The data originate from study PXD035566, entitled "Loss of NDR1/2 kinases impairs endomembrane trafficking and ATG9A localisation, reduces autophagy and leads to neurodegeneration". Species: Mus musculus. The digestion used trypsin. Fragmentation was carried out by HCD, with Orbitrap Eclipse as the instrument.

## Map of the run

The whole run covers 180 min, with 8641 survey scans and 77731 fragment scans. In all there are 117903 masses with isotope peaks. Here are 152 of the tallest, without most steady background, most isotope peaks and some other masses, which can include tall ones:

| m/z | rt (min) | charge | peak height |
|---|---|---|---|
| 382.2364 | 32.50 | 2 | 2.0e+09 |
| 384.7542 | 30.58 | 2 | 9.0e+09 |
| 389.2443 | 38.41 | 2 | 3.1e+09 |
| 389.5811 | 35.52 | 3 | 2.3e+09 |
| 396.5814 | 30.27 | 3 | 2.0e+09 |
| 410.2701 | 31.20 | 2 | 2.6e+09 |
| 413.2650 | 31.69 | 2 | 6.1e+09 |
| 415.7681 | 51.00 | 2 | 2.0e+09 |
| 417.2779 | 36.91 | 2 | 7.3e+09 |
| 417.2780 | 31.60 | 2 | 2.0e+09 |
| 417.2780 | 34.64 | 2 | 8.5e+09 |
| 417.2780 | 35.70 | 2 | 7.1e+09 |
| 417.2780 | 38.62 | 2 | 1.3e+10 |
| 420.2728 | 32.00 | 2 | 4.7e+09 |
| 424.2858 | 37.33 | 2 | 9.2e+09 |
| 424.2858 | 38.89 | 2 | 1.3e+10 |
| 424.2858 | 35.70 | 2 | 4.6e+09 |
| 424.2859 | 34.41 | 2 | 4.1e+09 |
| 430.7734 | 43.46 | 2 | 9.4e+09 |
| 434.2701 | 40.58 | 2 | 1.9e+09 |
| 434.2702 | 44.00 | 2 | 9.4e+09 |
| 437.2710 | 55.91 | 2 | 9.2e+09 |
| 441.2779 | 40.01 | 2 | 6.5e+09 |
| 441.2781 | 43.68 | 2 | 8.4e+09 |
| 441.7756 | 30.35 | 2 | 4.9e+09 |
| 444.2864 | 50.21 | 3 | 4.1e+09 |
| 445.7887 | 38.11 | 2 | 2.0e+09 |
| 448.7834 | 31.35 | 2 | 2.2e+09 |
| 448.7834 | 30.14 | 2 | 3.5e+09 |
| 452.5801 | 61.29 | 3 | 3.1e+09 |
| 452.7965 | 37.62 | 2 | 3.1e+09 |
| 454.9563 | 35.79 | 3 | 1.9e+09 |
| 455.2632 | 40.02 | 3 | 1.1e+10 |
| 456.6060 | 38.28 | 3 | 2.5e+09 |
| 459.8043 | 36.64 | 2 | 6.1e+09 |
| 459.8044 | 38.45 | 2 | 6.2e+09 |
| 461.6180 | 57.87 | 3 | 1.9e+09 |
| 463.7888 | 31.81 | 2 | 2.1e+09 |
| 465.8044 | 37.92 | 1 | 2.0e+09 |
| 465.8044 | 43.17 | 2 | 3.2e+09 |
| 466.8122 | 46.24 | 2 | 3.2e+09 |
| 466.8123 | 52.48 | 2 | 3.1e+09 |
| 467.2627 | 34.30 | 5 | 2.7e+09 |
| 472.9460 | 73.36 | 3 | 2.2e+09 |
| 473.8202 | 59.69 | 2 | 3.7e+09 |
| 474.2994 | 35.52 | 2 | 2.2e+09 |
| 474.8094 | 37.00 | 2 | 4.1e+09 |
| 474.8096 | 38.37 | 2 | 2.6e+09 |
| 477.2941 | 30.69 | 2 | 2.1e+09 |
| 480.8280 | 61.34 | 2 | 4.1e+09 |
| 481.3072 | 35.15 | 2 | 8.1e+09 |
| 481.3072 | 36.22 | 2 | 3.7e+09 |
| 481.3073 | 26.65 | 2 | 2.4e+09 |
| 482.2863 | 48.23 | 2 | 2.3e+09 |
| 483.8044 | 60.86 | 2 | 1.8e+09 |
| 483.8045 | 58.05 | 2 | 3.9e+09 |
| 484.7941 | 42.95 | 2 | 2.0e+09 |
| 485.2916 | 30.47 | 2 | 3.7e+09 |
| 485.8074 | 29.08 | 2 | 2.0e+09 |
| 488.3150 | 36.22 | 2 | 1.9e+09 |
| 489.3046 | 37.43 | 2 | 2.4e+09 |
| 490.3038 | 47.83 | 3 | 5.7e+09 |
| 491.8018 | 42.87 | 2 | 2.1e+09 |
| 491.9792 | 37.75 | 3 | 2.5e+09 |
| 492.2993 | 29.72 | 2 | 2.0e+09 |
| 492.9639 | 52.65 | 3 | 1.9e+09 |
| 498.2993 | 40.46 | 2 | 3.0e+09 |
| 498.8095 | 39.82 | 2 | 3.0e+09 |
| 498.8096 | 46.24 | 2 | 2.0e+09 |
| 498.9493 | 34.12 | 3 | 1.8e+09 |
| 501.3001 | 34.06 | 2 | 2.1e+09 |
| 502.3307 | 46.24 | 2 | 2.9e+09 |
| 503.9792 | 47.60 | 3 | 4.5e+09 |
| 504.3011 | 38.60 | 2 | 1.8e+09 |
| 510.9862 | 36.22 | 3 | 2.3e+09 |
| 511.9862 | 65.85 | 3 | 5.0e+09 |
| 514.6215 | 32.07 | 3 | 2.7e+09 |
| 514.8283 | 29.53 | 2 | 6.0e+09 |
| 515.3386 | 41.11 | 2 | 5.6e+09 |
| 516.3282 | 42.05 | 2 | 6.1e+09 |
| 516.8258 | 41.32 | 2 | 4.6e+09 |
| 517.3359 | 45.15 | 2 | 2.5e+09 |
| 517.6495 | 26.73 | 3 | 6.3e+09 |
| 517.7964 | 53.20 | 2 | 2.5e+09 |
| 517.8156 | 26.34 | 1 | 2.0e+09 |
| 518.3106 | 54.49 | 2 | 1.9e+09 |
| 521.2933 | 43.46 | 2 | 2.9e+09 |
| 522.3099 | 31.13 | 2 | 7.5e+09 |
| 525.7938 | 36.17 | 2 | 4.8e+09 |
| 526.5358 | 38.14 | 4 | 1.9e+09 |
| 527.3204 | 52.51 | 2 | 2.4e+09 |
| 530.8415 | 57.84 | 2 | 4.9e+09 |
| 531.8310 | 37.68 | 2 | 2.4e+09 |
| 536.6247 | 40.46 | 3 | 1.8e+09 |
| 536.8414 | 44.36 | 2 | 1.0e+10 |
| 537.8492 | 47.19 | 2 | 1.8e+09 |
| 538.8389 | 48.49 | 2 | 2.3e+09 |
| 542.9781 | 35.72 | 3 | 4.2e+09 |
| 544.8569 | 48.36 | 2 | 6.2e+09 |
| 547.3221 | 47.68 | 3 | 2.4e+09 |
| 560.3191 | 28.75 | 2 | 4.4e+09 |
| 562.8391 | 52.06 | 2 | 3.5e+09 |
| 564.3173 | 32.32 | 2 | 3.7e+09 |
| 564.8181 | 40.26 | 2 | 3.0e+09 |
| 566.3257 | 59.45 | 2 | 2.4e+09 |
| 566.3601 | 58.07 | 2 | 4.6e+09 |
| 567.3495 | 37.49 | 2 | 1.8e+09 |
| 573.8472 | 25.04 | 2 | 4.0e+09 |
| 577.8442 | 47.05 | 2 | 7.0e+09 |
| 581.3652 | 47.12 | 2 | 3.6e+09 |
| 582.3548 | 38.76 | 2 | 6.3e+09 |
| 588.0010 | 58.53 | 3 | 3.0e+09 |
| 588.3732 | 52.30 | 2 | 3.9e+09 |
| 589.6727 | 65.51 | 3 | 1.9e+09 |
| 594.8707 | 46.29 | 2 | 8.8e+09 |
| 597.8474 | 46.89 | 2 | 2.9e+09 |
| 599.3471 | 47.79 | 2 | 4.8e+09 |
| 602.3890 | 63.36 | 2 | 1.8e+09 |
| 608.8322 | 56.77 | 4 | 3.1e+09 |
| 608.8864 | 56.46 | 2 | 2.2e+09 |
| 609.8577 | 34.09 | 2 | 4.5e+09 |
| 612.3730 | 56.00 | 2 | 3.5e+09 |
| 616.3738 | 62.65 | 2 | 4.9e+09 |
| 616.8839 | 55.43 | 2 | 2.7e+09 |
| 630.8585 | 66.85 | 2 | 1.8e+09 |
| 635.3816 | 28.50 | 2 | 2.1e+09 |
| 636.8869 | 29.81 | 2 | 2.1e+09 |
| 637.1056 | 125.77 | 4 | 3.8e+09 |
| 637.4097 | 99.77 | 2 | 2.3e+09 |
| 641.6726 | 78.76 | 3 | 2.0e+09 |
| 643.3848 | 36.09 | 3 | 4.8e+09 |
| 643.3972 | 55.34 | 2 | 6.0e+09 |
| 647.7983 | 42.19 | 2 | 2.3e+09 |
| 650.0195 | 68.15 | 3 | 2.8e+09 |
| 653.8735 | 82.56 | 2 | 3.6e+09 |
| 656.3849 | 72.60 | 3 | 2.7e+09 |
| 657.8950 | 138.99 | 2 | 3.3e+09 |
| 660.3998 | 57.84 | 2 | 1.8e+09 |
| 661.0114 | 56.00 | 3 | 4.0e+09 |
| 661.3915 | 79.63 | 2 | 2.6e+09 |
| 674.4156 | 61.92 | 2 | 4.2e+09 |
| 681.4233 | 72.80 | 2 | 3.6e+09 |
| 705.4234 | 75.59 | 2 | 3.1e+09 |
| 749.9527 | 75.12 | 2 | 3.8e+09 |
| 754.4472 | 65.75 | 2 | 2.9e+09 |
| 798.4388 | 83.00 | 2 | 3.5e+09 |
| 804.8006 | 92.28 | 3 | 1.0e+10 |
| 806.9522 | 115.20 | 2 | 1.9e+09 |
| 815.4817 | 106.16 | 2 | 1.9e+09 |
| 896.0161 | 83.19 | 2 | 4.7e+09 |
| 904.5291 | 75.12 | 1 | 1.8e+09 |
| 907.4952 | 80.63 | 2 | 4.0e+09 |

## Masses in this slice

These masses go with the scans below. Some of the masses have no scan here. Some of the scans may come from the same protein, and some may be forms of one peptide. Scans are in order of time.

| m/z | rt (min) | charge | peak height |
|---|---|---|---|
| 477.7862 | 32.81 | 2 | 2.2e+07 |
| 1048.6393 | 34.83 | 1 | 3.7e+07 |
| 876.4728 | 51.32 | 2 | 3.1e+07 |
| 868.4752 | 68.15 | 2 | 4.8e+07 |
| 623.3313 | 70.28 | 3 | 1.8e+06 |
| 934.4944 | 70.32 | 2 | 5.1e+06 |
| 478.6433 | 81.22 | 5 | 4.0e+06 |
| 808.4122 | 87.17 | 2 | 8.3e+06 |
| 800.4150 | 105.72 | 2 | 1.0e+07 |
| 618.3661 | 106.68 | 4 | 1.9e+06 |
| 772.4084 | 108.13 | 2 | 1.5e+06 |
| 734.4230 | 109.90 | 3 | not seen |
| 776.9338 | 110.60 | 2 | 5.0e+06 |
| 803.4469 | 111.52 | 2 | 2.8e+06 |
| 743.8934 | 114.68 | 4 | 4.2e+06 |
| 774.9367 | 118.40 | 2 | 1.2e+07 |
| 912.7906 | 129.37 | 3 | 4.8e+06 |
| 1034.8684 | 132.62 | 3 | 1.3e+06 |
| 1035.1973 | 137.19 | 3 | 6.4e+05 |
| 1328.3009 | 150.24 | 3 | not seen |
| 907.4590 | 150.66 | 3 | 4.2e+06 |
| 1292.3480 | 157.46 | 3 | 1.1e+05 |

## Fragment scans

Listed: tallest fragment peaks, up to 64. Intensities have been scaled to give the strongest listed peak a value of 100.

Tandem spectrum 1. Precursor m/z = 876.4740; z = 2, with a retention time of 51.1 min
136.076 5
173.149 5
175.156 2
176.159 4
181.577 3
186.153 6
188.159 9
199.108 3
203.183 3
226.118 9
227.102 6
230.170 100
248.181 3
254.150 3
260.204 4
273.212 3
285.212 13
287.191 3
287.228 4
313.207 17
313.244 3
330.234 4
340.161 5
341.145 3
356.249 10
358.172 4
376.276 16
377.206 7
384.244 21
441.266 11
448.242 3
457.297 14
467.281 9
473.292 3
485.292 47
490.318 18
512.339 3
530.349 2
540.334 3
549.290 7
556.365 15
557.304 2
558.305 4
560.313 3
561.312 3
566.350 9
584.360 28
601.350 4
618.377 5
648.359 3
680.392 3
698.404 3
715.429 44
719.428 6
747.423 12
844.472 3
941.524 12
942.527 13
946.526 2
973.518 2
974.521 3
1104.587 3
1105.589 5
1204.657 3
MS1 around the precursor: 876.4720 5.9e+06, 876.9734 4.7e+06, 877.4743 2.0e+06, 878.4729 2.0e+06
Peak annotations: y1 (376.276); y2 (490.318); y3 (618.377); y4 (715.429); y5 (844.472); y6 (941.524); y7 (1104.587); b1 (377.206); b2 (448.242); b3 (549.290); b4 (648.359); y2-NH3 (473.292); y3-NH3 (601.350); y4-NH3 (698.404); b2-CH4SO (384.244); b3-CH4SO (485.292); b4-CH4SO (584.360); b5-CH4SO (747.423); b7-CH4SO (973.518); int PQN (340.161); immonium Y (136.076); cleaved tag (230.170); y6 isotope (942.527)
Best candidate: [+229.1629]-M[+15.9949]ATVYPEPQNK[+229.1629], near certain, 99%
Source protein: NADP-dependent malic enzyme (Me1, P06801)

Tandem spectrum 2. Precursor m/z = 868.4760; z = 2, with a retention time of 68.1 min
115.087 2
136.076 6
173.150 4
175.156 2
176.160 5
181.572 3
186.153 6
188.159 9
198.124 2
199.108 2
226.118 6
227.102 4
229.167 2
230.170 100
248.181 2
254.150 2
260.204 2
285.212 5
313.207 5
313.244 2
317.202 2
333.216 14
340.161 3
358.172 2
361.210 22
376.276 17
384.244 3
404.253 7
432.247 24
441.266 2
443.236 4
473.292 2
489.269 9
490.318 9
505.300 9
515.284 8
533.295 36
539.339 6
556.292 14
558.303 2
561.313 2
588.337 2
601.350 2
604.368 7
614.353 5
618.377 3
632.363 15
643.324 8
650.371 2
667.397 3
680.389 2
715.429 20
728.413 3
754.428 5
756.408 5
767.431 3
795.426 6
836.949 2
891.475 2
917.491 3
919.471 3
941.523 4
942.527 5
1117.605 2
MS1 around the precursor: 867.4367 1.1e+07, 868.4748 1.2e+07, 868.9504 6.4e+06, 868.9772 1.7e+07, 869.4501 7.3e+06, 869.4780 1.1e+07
Relative to scan 1, the neutral mass is about 16.00 Da lighter. The peaks in common include that scan's y1, y2, y3, y4 and y6. Moved by the same mass: that scan's b1 to 361.210, b2 to 432.247, b3 to 533.295, b4 to 632.363.
Peak annotations: y1 (376.276); y2 (490.318); y3 (618.377); y4 (715.429); y6 (941.523); b1 (361.210); b2 (432.247); b3 (533.295); b4 (632.363); b5 (795.426); y2-NH3 (473.292); y3-NH3 (601.350); b3-H2O (515.284); b4-H2O (614.353); a1 (333.216); a2 (404.253); a3 (505.300); a4 (604.368); a5 (767.431); int PQ-CO (198.124); int PE-CO (199.108); int PQ (226.118); int PE (227.102); int PQN (340.161); immonium Y (136.076); cleaved tag (230.170)
Best candidate: [+229.1629]-MATVYPEPQNK[+229.1629], near certain, 99%
Source protein: NADP-dependent malic enzyme (Me1, P06801)

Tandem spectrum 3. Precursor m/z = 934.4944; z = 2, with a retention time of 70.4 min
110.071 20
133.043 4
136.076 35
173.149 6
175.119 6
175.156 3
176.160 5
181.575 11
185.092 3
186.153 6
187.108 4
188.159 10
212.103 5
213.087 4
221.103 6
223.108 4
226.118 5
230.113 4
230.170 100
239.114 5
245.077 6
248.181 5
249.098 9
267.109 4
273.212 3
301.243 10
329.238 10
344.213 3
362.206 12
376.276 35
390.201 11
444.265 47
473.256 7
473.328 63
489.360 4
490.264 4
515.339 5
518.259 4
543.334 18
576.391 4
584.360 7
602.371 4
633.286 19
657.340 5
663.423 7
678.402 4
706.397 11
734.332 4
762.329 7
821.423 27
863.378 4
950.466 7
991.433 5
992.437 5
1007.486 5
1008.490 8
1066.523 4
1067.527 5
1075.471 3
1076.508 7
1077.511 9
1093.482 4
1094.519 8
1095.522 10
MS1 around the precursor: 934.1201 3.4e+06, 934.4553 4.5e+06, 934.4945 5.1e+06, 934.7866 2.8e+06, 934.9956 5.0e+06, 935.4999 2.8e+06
Peak annotations: y1 (376.276); y2 (489.360); y3 (576.391); y4 (663.423); b1 (390.201); b2 (518.259); b3 (633.286); b4 (762.329); b5 (863.378); b6 (991.433); a1 (362.206); a2 (490.264); a4 (734.332); immonium C(cam) (133.043); cleaved tag (230.170); b6 isotope (992.437)
Best candidate: [+229.1629]-C[+57.0215]QDETQTISSLK[+229.1629], near certain, 99%
Source protein: Epidermal growth factor receptor substrate 15-like 1 (Eps15l1, Q60902)
Probable co-eluting peptide: [+229.1629]-VDVYDEGSYTC[+57.0215]SVQTQHEPK[+229.1629], 3+, precursor 934.12. Ions: b2 (444.265); y2 (473.328); b3 (543.334); y3 (602.371); b4 (706.397); b5 (821.423); b6 (950.466); b7 (1007.486); b8 (1094.519)

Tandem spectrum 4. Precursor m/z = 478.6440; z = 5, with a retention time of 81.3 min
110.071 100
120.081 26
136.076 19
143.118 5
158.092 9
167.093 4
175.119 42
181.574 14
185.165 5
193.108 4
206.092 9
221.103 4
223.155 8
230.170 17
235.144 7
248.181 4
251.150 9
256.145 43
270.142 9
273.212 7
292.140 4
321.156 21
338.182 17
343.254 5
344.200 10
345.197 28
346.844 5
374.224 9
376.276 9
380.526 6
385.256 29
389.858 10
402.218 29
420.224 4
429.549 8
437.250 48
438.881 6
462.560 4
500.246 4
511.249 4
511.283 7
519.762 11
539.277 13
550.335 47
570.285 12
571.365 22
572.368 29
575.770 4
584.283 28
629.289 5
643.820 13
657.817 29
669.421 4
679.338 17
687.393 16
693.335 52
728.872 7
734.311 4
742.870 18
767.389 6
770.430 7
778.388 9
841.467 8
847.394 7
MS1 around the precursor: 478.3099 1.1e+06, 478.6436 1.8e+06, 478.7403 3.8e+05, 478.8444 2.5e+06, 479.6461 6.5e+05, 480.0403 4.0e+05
Peak annotations: y1 (175.119); y2 (338.182); y3 (437.250); y4 (550.335); y5 (687.393); y5++ (344.200); b1 (345.197); b2 (402.218); b3 (539.277); b3++ (270.142); b5 (767.389); b7++ (519.762); b7+++ (346.844); b8++ (584.283); b8+++ (389.858); b9++ (657.817); b9+++ (438.881); b10++ (693.335); b10+++ (462.560); b11++ (742.870); b12++ (778.388); y1-NH3 (158.092); y2-NH3 (321.156); y3-NH3 (420.224); y6-CH4SO (770.430); y7-CH4SO (841.467); b7-NH3++ (511.249); b8-NH3++ (575.770); a2 (374.224); a3 (511.283); int HL-CO (223.155); int HL (251.150); int LDRD (500.246); immonium H (110.071); immonium F (120.081); immonium Y (136.076); cleaved tag (230.170)
Best candidate: [+229.1629]-DGHLDRDEFAVAM[+15.9949]HLVYR, near certain, 99%
Source protein: Epidermal growth factor receptor substrate 15-like 1 (Eps15l1, Q60902)

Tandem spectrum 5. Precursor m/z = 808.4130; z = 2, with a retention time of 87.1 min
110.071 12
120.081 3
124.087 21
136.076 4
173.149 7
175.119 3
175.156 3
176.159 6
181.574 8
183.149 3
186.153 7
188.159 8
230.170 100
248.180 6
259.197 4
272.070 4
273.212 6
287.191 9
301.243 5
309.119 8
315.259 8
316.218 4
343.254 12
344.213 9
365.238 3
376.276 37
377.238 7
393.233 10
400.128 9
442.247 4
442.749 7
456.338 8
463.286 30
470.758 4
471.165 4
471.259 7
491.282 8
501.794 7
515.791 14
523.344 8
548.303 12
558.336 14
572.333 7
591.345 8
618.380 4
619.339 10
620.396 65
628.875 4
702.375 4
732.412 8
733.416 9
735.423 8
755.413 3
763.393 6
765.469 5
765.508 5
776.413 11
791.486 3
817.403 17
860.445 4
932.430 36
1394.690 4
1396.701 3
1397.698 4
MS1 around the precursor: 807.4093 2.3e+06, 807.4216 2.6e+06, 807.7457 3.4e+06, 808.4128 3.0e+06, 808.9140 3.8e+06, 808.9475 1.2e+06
Peak annotations: y1 (376.276); y2 (523.344); y3 (620.396); y4 (735.423); b1 (287.191); b2 (344.213); b3 (491.282); b4 (548.303); b5 (619.339); b6-CH4SO (702.375); b7-CH4SO (817.403); b8-CH4SO (932.430); a1 (259.197); a2 (316.218); a3 (463.286); a5 (591.345); parent-CH4SO++ (776.413); immonium F (120.081); cleaved tag (230.170)
Best candidate: [+229.1629]-GGFGAM[+15.9949]DDPFK[+229.1629], near certain, 99%
Source protein: Epidermal growth factor receptor substrate 15-like 1 (Eps15l1, Q60902)

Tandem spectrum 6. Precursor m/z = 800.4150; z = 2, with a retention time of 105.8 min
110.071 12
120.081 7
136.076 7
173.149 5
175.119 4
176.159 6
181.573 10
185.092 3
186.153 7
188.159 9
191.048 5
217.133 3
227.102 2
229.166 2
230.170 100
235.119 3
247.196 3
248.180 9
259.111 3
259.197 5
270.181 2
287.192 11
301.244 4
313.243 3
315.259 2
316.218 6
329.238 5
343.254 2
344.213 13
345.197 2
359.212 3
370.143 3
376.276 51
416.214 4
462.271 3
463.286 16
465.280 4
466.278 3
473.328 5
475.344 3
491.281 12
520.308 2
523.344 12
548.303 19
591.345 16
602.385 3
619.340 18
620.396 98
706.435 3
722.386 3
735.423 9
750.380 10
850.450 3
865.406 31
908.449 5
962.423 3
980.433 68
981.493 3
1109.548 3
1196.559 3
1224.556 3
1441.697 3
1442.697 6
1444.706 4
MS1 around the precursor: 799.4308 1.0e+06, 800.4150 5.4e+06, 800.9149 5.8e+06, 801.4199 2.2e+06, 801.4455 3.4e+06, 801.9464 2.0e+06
Relative to scan 5, the neutral mass is about 16.00 Da lighter. Recurring here: that scan's b2, b3, b4, b5, y1, y2, y3 and y4.
Peak annotations: y1 (376.276); y2 (523.344); y3 (620.396); y4 (735.423); y5 (850.450); y6 (981.493); y8 (1109.548); b1 (287.192); b2 (344.213); b3 (491.281); b4 (548.303); b5 (619.340); b6 (750.380); b7 (865.406); b8 (980.433); b10 (1224.556); y3-H2O (602.385); b8-H2O (962.423); a1 (259.197); a2 (316.218); a3 (463.286); a4 (520.308); a5 (591.345); a6 (722.386); a10 (1196.559); immonium F (120.081); cleaved tag (230.170)
Best candidate: [+229.1629]-GGFGAMDDPFK[+229.1629], near certain, 99%
Source protein: Epidermal growth factor receptor substrate 15-like 1 (Eps15l1, Q60902)

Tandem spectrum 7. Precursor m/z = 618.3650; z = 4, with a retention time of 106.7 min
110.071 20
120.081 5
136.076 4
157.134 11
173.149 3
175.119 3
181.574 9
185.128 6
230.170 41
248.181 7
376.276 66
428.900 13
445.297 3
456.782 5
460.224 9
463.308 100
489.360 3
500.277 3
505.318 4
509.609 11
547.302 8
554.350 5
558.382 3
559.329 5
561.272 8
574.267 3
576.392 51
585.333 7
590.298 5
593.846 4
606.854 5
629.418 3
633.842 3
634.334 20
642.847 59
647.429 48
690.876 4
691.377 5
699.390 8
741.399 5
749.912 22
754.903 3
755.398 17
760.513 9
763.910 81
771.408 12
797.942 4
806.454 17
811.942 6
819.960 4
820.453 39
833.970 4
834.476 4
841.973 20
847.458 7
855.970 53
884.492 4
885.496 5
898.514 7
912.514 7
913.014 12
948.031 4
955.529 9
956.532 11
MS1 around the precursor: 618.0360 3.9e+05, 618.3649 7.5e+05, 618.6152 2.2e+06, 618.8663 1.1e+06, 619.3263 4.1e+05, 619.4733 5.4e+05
Peak annotations: y1 (376.276); y2 (463.308); y3 (576.392); y4 (647.429); y5 (760.513); b5++ (456.782); b7++ (585.333); b8++ (642.847); b8+++ (428.900); b9++ (699.390); b10++ (763.910); b10+++ (509.609); b11++ (820.453); b11+++ (547.302); b12++ (855.970); b13++ (912.514); b14++ (948.031); y2-H2O (445.297); y3-H2O (558.382); y4-H2O (629.418); b8-H2O++ (633.842); b8-NH3++ (634.334); b9-NH3++ (690.876); b10-H2O++ (754.903); b10-NH3++ (755.398); b11-NH3++ (811.942); b12-NH3++ (847.458); int LA-CO (157.134); int LA (185.128); cleaved tag (230.170); b9-NH3++ isotope (691.377); b13++ isotope (913.014)
Best candidate: [+229.1629]-LRRQEQEDLELAIALSK[+229.1629], near certain, 99%
Source protein: Epidermal growth factor receptor substrate 15-like 1 (Eps15l1, Q60902)

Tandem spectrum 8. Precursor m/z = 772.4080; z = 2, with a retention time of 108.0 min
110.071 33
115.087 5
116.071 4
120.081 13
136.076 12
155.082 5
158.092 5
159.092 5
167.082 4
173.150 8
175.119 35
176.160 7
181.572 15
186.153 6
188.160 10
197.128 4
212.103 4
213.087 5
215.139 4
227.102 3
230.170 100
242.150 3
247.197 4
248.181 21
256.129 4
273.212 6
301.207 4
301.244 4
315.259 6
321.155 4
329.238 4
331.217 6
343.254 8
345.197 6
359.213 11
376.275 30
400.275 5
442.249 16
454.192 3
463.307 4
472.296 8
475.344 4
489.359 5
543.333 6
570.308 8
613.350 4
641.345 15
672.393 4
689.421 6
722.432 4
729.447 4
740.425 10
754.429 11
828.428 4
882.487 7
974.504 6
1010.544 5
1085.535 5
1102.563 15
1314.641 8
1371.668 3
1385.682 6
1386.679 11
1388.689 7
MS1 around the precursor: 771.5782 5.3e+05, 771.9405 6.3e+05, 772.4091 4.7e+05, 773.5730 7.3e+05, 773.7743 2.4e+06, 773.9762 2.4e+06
Peak annotations: y1 (175.119); y8 (974.504); y9 (1102.563); b2 (442.249); b3 (570.308); b4 (641.345); b5 (754.429); b6 (882.487); b7 (1010.544); y1-NH3 (158.092); y9-NH3 (1085.535); a4 (613.350); cleaved tag (230.170)
Best candidate: [+229.1629]-PDQALQQMLDR, near certain, 99%
Source protein: E3 ubiquitin-protein ligase MARCHF5 (Marchf5, Q3KNM2)

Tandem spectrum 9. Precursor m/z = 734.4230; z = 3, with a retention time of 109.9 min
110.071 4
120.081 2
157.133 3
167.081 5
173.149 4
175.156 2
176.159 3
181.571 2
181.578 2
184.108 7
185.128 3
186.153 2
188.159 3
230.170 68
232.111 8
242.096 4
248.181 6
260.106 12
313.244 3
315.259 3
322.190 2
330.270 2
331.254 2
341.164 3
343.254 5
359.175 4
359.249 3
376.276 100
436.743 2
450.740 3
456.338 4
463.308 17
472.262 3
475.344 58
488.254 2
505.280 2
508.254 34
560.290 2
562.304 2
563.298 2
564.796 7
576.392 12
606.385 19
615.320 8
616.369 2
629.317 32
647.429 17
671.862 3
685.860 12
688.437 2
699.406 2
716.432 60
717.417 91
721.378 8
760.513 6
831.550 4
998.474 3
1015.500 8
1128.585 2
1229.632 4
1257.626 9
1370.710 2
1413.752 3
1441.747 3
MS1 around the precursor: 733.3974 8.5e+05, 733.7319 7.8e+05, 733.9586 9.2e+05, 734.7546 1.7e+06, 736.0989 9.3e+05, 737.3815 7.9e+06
Compared with scan 7, this peptide measures about 269.18 Da lighter. Shared peaks include that scan's y1, y2, y3, y4 and y5. Moved by the same mass, divided by the ion's charge: scan 7's b5++ to 322.190 (b3++ here), b7++ to 450.740 (b5++ here), b8++ to 508.254 (b6++ here), b9++ to 564.796 (b7++ here), b10++ to 629.317 (b8++ here).
Peak annotations: y1 (376.276); y2 (463.308); y3 (576.392); y4 (647.429); y5 (760.513); y6 (831.550); b3++ (322.190); b5++ (450.740); b6 (1015.500); b6++ (508.254); b7 (1128.585); b7++ (564.796); b8 (1257.626); b8++ (629.317); b9 (1370.710); b9++ (685.860); b10 (1441.747); b10++ (721.378); y1-NH3 (359.249); b6-NH3 (998.474); a8 (1229.632); a10 (1413.752); cleaved tag (230.170)
Best candidate: [+229.1629]-RQEQEDLELAIALSK[+229.1629], near certain, 99%
Source protein: Epidermal growth factor receptor substrate 15-like 1 (Eps15l1, Q60902)

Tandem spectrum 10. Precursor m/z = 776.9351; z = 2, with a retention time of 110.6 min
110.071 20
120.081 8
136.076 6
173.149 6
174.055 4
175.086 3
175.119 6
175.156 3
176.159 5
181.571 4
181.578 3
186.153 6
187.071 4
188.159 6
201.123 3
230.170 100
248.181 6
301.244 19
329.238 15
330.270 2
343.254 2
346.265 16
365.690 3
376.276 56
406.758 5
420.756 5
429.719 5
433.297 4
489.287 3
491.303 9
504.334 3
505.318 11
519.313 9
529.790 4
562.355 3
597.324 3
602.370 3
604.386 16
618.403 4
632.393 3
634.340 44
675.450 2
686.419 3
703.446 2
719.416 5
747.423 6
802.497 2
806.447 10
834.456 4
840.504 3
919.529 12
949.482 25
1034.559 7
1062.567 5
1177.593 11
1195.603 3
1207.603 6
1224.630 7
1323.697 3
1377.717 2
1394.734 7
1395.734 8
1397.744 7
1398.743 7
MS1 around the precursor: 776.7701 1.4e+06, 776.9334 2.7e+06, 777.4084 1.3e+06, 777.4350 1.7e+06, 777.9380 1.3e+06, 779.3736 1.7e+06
Peak annotations: y1 (376.276); y2 (491.303); y3 (604.386); y4 (719.416); y5 (806.447); y6 (919.529); y7 (1034.559); y8 (1224.630); b1 (329.238); b2 (519.313); b3 (634.340); b4 (747.423); b5 (834.456); b6 (949.482); b7 (1062.567); b8 (1177.593); y8-NH3 (1207.603); a1 (301.244); int LS (201.123); cleaved tag (230.170)
Best candidate: [+229.1629]-VW[+3.9949]DLSDIDK[+229.1629], very likely, 90%
Source protein: Epidermal growth factor receptor substrate 15-like 1 (Eps15l1, Q60902)

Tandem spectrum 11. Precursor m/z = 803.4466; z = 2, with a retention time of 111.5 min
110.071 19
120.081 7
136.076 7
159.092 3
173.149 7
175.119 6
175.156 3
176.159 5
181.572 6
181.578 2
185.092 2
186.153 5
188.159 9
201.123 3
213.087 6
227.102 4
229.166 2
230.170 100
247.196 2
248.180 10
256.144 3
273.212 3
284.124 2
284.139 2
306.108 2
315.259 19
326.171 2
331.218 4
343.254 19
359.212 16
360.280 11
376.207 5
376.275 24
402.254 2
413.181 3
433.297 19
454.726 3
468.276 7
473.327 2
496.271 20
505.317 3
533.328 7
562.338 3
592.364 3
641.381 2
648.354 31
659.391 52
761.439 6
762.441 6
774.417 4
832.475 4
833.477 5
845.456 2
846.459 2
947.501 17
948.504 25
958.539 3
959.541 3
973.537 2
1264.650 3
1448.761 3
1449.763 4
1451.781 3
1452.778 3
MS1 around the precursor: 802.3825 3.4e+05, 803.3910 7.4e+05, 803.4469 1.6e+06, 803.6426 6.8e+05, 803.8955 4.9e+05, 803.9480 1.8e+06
Peak annotations: y1 (376.275); y2 (433.297); y3 (562.338); y4 (659.391); y5 (774.417); y6 (845.456); y7 (958.539); b1 (343.254); b2 (533.328); b3 (648.354); b4 (761.439); b5 (832.475); b6 (947.501); y4-H2O (641.381); a1 (315.259); int ADP (284.124); immonium W (159.092); cleaved tag (230.170); y6 isotope (846.459)
Best candidate: [+229.1629]-IW[+3.9949]DLADPEGK[+229.1629], very likely, 90%
Source protein: Epidermal growth factor receptor substrate 15-like 1 (Eps15l1, Q60902)

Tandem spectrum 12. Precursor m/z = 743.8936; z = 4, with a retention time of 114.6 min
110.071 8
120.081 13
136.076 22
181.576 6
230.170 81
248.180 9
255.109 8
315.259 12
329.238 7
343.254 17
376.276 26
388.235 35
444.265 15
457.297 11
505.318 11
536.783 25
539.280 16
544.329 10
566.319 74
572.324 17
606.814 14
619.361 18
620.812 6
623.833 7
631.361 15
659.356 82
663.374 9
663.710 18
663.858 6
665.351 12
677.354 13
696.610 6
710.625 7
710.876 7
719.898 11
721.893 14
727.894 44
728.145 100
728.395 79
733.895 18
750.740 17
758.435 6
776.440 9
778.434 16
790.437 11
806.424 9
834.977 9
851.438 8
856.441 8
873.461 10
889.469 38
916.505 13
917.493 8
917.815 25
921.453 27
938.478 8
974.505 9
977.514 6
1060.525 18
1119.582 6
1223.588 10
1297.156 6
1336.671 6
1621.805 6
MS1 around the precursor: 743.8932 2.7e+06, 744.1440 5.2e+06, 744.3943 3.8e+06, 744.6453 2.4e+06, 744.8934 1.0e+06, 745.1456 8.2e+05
Peak annotations: y1 (376.276); y2 (505.318); y3 (619.361); y4++ (388.235); y7++ (566.319); y8++ (623.833); b1 (343.254); b2 (457.297); b3 (544.329); b4 (659.356); b5 (806.424); b6 (921.453); b7++ (539.280); b8++ (620.812); b9++ (677.354); b10++ (733.895); b11++ (790.437); y4-NH3 (758.435); y5-NH3 (873.461); b7-NH3 (1060.525); b8-NH3 (1223.588); b9-NH3 (1336.671); a1 (315.259); a4 (631.361); a5 (778.434); parent-CH4SO++++ (727.894); immonium F (120.081); immonium Y (136.076); cleaved tag (230.170); parent-CH4SO++++ isotope (728.145); parent-CH4SO++++ 2nd isotope (728.395)
Best candidate: [+229.1629]-LNSDFDRYLLLM[+15.9949]DLQDRNEK[+229.1629], near certain, 99%
Source protein: NADP-dependent malic enzyme (Me1, P06801)

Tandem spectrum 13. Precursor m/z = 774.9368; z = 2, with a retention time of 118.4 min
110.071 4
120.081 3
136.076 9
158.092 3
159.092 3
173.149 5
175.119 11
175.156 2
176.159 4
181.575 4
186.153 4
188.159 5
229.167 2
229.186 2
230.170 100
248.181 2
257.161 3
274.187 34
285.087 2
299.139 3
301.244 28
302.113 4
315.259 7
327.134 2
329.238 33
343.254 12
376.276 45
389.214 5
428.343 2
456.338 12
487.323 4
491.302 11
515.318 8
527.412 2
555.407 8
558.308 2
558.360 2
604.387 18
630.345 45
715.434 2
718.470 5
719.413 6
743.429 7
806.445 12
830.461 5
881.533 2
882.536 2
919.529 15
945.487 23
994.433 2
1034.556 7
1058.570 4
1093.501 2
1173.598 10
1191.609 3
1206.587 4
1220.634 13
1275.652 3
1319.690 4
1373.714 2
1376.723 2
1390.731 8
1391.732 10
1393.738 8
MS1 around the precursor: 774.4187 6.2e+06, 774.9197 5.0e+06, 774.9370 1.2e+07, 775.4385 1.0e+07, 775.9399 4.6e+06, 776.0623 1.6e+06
Relative to scan 10, this peptide measures about 4.00 Da lighter. The peaks in common include that scan's b1, y1, y2, y3, y4, y5, y6 and y7. Moved by the same mass: that scan's b2 to 515.318, b3 to 630.345, b4 to 743.429, b5 to 830.461, b6 to 945.487.
Peak annotations: y1 (376.276); y2 (491.302); y3 (604.387); y4 (719.413); y5 (806.445); y6 (919.529); y7 (1034.556); y8 (1220.634); b1 (329.238); b2 (515.318); b3 (630.345); b4 (743.429); b5 (830.461); b6 (945.487); b7 (1058.570); b8 (1173.598); a1 (301.244); a2 (487.323); a4 (715.434); int WD (302.113); immonium W (159.092); cleaved tag (230.170)
Best candidate: [+229.1629]-VWDLSDIDK[+229.1629], near certain, 99%
Source protein: Epidermal growth factor receptor substrate 15-like 1 (Eps15l1, Q60902)

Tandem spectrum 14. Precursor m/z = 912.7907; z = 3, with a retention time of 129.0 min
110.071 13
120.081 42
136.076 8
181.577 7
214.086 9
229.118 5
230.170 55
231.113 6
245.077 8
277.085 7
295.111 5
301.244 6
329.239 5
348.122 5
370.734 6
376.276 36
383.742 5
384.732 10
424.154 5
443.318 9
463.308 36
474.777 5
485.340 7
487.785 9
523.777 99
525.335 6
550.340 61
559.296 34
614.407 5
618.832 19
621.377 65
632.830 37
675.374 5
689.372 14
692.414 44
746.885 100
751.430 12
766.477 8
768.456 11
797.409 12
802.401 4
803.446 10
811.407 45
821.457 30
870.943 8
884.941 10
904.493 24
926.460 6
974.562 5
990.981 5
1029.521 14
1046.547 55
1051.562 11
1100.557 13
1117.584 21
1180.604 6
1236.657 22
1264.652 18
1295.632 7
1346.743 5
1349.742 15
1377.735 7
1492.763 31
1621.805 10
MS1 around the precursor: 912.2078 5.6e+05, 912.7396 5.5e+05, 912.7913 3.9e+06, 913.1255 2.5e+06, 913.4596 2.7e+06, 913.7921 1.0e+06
Peak annotations: y1 (376.276); y2 (463.308); y3 (550.340); y4 (621.377); y5 (692.414); y6 (821.457); b1 (329.239); b2 (485.340); b5 (768.456); b5++ (384.732); b7 (1046.547); b7++ (523.777); b8 (1117.584); b8++ (559.296); b9 (1264.652); b9++ (632.830); b10 (1377.735); b10++ (689.372); b11 (1492.763); b11++ (746.885); b12 (1621.805); b12++ (811.407); b13++ (884.941); y6-H2O (803.446); y7-CH4SO (904.493); y8-CH4SO (1051.562); y9-CH4SO (1180.604); y10-CH4SO (1295.632); b3-NH3 (525.335); b5-NH3 (751.430); b7-NH3 (1029.521); b8-NH3 (1100.557); b12-H2O++ (802.401); a1 (301.244); a9 (1236.657); a10 (1349.742); int LD (229.118); int DE (245.077); int M[+15.9949]E (277.085); int FM[+15.9949] (295.111); int M[+15.9949]EA (348.122); int EFM[+15.9949] (424.154); immonium F (120.081); immonium Y (136.076); cleaved tag (230.170)
Best candidate: [+229.1629]-VRGPEYDAFLDEFM[+15.9949]EAASSK[+229.1629], near certain, 99%
Source protein: NADP-dependent malic enzyme (Me1, P06801)

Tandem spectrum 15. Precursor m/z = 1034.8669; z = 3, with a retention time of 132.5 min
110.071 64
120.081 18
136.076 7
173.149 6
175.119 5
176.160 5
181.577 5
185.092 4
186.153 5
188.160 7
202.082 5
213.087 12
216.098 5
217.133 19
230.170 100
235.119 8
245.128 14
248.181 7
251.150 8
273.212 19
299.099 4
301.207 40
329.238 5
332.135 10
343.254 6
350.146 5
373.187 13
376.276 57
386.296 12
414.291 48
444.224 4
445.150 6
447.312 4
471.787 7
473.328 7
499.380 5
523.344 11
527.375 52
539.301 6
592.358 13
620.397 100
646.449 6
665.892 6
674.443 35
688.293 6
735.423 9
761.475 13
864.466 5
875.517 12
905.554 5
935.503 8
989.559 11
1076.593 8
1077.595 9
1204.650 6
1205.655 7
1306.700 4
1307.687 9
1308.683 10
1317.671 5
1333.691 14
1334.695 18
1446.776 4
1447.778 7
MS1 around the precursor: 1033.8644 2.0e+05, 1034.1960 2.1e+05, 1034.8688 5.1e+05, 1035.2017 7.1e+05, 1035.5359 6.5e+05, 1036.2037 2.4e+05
Peak annotations: y1 (376.276); y2 (523.344); y3 (620.397); y4 (735.423); y5 (864.466); y6 (935.503); y9 (1307.687); b1 (301.207); b2 (414.291); b3 (527.375); b4 (674.443); b5 (761.475); b6 (875.517); b7 (989.559); b8 (1076.593); b9 (1204.650); b10 (1333.691); b11 (1446.776); a1 (273.212); a2 (386.296); a3 (499.380); a4 (646.449); int PD-CO (185.092); int SN (202.082); int PD (213.087); int SQ (216.098); int PF-CO (217.133); int HP (235.119); int PF (245.128); int LH (251.150); int HPD (350.146); int PFQ (373.187); int PFQA (444.224); int PFQAED (688.293); immonium H (110.071); immonium F (120.081); cleaved tag (230.170); b8 isotope (1077.595); b9 isotope (1205.655); y9 isotope (1308.683); b10 isotope (1334.695); b11 isotope (1447.778)
Best candidate: [+229.1629]-ALLFSNNSQELHPDPFQAEDPFK[+229.1629], near certain, 99%
Source protein: Epidermal growth factor receptor substrate 15-like 1 (Eps15l1, Q60902)

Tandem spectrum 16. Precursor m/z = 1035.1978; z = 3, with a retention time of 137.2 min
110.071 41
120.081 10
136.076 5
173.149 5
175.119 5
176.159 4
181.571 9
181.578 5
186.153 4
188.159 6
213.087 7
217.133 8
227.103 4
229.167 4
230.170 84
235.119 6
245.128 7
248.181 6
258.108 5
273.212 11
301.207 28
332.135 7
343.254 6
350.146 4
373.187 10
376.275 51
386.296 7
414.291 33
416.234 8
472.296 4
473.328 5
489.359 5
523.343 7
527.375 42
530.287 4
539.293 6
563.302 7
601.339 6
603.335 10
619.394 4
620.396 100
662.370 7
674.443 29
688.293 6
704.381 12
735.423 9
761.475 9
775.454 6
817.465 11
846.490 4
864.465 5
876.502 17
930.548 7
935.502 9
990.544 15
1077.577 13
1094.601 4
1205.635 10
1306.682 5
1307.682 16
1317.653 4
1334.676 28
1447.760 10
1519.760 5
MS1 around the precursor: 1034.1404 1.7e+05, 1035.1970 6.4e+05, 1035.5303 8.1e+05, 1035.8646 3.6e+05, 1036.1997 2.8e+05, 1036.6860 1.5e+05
Against scan 15, this peptide measures about 0.99 Da heavier. The peaks in common include that scan's b5, y1, y2, y3, y4, y5, y6 and y9. Shifted by that mass: that scan's b6 to 876.502, b7 to 990.544, b8 to 1077.577, b9 to 1205.635, b10 to 1334.676.
Peak annotations: y1 (376.275); y2 (523.343); y3 (620.396); y4 (735.423); y5 (864.465); y6 (935.502); y9 (1307.682); y11 (1519.760); b1 (301.207); b2 (414.291); b3 (527.375); b4 (674.443); b5 (761.475); b6 (876.502); b7 (990.544); b8 (1077.577); b9 (1205.635); b10 (1334.676); b11 (1447.760); b10-NH3 (1317.653); a1 (273.212); a2 (386.296); a10 (1306.682); int PD (213.087); int PF-CO (217.133); int HP (235.119); int PF (245.128); int QE (258.108); int HPD (350.146); int PFQ (373.187); int PFQAED (688.293); immonium H (110.071); immonium F (120.081); cleaved tag (230.170)
Best candidate: [+229.1629]-ALLFSN[+0.9840]NSQELHPDPFQAEDPFK[+229.1629], near certain, 98%
Source protein: Epidermal growth factor receptor substrate 15-like 1 (Eps15l1, Q60902)

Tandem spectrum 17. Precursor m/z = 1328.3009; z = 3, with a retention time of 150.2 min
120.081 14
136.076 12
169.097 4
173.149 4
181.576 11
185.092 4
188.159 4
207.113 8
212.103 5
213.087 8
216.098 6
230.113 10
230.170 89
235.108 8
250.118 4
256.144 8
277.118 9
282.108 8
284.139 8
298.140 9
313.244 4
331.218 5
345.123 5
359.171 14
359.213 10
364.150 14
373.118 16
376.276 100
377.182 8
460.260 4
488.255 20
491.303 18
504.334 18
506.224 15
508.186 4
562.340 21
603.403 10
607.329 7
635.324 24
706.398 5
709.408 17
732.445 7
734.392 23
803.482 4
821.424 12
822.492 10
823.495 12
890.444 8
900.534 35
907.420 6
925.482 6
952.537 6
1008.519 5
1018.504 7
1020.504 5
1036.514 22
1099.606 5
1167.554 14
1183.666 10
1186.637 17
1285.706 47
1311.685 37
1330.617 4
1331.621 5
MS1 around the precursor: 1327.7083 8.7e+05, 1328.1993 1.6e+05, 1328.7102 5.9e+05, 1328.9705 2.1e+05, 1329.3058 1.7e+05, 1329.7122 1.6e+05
Peak annotations: y1 (376.276); y2 (504.334); y3 (603.403); y4 (732.445); y5 (803.482); y6 (900.534); y8 (1183.666); b1 (359.213); b2 (488.255); b3 (635.324); b4 (734.392); b5 (821.424); b7 (1036.514); b8 (1167.554); b9 (1330.617); b6-H2O (890.444); b7-H2O (1018.504); a1 (331.218); a2 (460.260); a3 (607.329); a4 (706.398); a7 (1008.519); int PA (169.097); int PD-CO (185.092); int PD (213.087); int SQ (216.098); int PW-CO (256.144); int EF (277.118); int PW (284.139); int PAE (298.140); int PDC[+57.0215] (373.118); immonium F (120.081); immonium Y (136.076); cleaved tag (230.170); b9 isotope (1331.621)
Best candidate: [+229.1629]-EEFVSSQMYSTNYDQILPDC[+57.0215]YPWPAEVQK[+229.1629], near certain, 99%
Source protein: NADP-dependent malic enzyme (Me1, P06801)

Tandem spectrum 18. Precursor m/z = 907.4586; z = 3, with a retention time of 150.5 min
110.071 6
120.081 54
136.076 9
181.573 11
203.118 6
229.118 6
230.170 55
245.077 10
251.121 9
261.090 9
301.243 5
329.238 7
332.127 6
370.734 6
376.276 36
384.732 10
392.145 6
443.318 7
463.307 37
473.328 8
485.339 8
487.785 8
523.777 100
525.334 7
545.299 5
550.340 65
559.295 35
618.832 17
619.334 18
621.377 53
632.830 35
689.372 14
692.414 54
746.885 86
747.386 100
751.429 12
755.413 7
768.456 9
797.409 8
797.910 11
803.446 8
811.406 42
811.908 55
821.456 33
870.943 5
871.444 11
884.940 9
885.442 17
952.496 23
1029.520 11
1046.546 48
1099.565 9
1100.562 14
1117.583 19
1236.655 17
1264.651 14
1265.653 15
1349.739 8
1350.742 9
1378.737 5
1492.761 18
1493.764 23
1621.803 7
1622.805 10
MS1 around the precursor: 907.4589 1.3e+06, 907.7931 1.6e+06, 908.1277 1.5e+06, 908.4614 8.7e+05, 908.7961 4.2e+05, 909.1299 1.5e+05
Relative to scan 14, this peptide measures about 16.00 Da lighter. Shared peaks include scan 14's b12++, b13++, y1, y2, y3, y4, y5 and y6.
Peak annotations: y1 (376.276); y2 (463.307); y3 (550.340); y4 (621.377); y5 (692.414); y6 (821.456); y7 (952.496); y8 (1099.565); b1 (329.238); b2 (485.339); b5 (768.456); b5++ (384.732); b7 (1046.546); b7++ (523.777); b8 (1117.583); b8++ (559.295); b9 (1264.651); b9++ (632.830); b10++ (689.372); b11 (1492.761); b11++ (746.885); b12 (1621.803); b12++ (811.406); b13++ (884.940); y6-H2O (803.446); b3-NH3 (525.334); b5-NH3 (751.429); b7-NH3 (1029.520); b8-NH3 (1100.562); a1 (301.243); a9 (1236.655); int LD (229.118); int DE (245.077); int ME (261.090); int MEA (332.127); int DEF (392.145); immonium F (120.081); immonium Y (136.076); cleaved tag (230.170); b11++ isotope (747.386); b12++ isotope (811.908); b13++ isotope (885.442); b9 isotope (1265.653); b11 isotope (1493.764); b12 isotope (1622.805)
Best candidate: [+229.1629]-VRGPEYDAFLDEFMEAASSK[+229.1629], near certain, 99%
Source protein: NADP-dependent malic enzyme (Me1, P06801)

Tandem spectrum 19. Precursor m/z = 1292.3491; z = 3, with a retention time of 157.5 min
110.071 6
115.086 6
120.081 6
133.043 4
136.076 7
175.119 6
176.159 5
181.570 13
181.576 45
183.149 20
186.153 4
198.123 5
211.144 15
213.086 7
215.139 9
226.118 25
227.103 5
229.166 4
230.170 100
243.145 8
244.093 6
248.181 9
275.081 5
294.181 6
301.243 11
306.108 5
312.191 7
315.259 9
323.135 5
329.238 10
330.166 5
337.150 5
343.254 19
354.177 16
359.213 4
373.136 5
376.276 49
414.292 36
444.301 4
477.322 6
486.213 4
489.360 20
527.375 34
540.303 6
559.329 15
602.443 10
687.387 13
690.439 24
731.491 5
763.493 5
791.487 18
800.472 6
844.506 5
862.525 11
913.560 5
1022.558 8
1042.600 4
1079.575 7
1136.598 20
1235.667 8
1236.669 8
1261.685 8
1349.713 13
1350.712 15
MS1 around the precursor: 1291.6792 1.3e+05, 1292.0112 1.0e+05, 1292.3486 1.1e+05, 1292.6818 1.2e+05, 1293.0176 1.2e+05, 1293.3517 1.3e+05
Peak annotations: y1 (376.276); y2 (489.360); y3 (602.443); y4 (731.491); y9 (1261.685); b1 (343.254); b2 (414.292); b3 (527.375); b4 (690.439); b5 (791.487); b6 (862.525); b7 (1022.558); b8 (1079.575); b9 (1136.598); b10 (1235.667); b11 (1349.713); b6-H2O (844.506); a1 (315.259); a5 (763.493); int C[+57.0215]GG (275.081); int PIT-H2O (294.181); int PIT (312.191); int TLD (330.166); int PQQ (354.177); int ENE (373.136); int PITLD (540.303); immonium C(cam) (133.043); immonium Y (136.076); cleaved tag (230.170); b10 isotope (1236.669); b11 isotope (1350.712)
Best candidate: [+229.1629]-LALYTAC[+57.0215]GGVNPQQC[+57.0215]LPITLDVGTENEELLK[+229.1629], near certain, 99%
Source protein: NADP-dependent malic enzyme (Me1, P06801)

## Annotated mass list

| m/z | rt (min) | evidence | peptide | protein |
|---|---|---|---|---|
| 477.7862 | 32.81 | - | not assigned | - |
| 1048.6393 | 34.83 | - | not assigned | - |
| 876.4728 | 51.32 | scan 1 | [+229.1629]-M[+15.9949]ATVYPEPQNK[+229.1629] | Me1 |
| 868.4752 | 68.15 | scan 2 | [+229.1629]-MATVYPEPQNK[+229.1629] | Me1 |
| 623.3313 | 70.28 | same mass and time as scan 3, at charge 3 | [+229.1629]-C[+57.0215]QDETQTISSLK[+229.1629] | Eps15l1 |
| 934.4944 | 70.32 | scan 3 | [+229.1629]-C[+57.0215]QDETQTISSLK[+229.1629] | Eps15l1 |
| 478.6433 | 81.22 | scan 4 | [+229.1629]-DGHLDRDEFAVAM[+15.9949]HLVYR | Eps15l1 |
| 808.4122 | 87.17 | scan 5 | [+229.1629]-GGFGAM[+15.9949]DDPFK[+229.1629] | Eps15l1 |
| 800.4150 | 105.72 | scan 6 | [+229.1629]-GGFGAMDDPFK[+229.1629] | Eps15l1 |
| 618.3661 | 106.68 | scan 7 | [+229.1629]-LRRQEQEDLELAIALSK[+229.1629] | Eps15l1 |
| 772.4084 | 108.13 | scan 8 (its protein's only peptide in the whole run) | [+229.1629]-PDQALQQMLDR | Marchf5 (rests on one peptide) |
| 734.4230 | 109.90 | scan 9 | [+229.1629]-RQEQEDLELAIALSK[+229.1629] | Eps15l1 |
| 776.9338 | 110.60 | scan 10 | [+229.1629]-VW[+3.9949]DLSDIDK[+229.1629] | Eps15l1 |
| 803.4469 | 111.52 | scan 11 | [+229.1629]-IW[+3.9949]DLADPEGK[+229.1629] | Eps15l1 |
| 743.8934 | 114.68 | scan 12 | [+229.1629]-LNSDFDRYLLLM[+15.9949]DLQDRNEK[+229.1629] | Me1 |
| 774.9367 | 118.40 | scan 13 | [+229.1629]-VWDLSDIDK[+229.1629] | Eps15l1 |
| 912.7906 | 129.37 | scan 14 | [+229.1629]-VRGPEYDAFLDEFM[+15.9949]EAASSK[+229.1629] | Me1 |
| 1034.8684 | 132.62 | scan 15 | [+229.1629]-ALLFSNNSQELHPDPFQAEDPFK[+229.1629] | Eps15l1 |
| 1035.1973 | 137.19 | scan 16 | [+229.1629]-ALLFSN[+0.9840]NSQELHPDPFQAEDPFK[+229.1629] | Eps15l1 |
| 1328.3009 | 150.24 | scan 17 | [+229.1629]-EEFVSSQMYSTNYDQILPDC[+57.0215]YPWPAEVQK[+229.1629] | Me1 |
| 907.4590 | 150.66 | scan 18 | [+229.1629]-VRGPEYDAFLDEFMEAASSK[+229.1629] | Me1 |
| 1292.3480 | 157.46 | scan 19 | [+229.1629]-LALYTAC[+57.0215]GGVNPQQC[+57.0215]LPITLDVGTENEELLK[+229.1629] | Me1 |

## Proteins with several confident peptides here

- Scans 1, 2, 12, 14, 17, 18 and 19: 5 peptides of NADP-dependent malic enzyme (Me1, P06801). These scans cover residues 65-84, 174-204, 216-235 and 526-565 of its 572 residues.
- Scans 3, 4, 5, 6, 7, 9, 10, 11, 13, 15 and 16: 8 peptides of Epidermal growth factor receptor substrate 15-like 1 (Eps15l1, Q60902). These scans cover residues 56-65, 167-193, 468-479, 590-600, 603-625 and 886-902 of its 907 residues.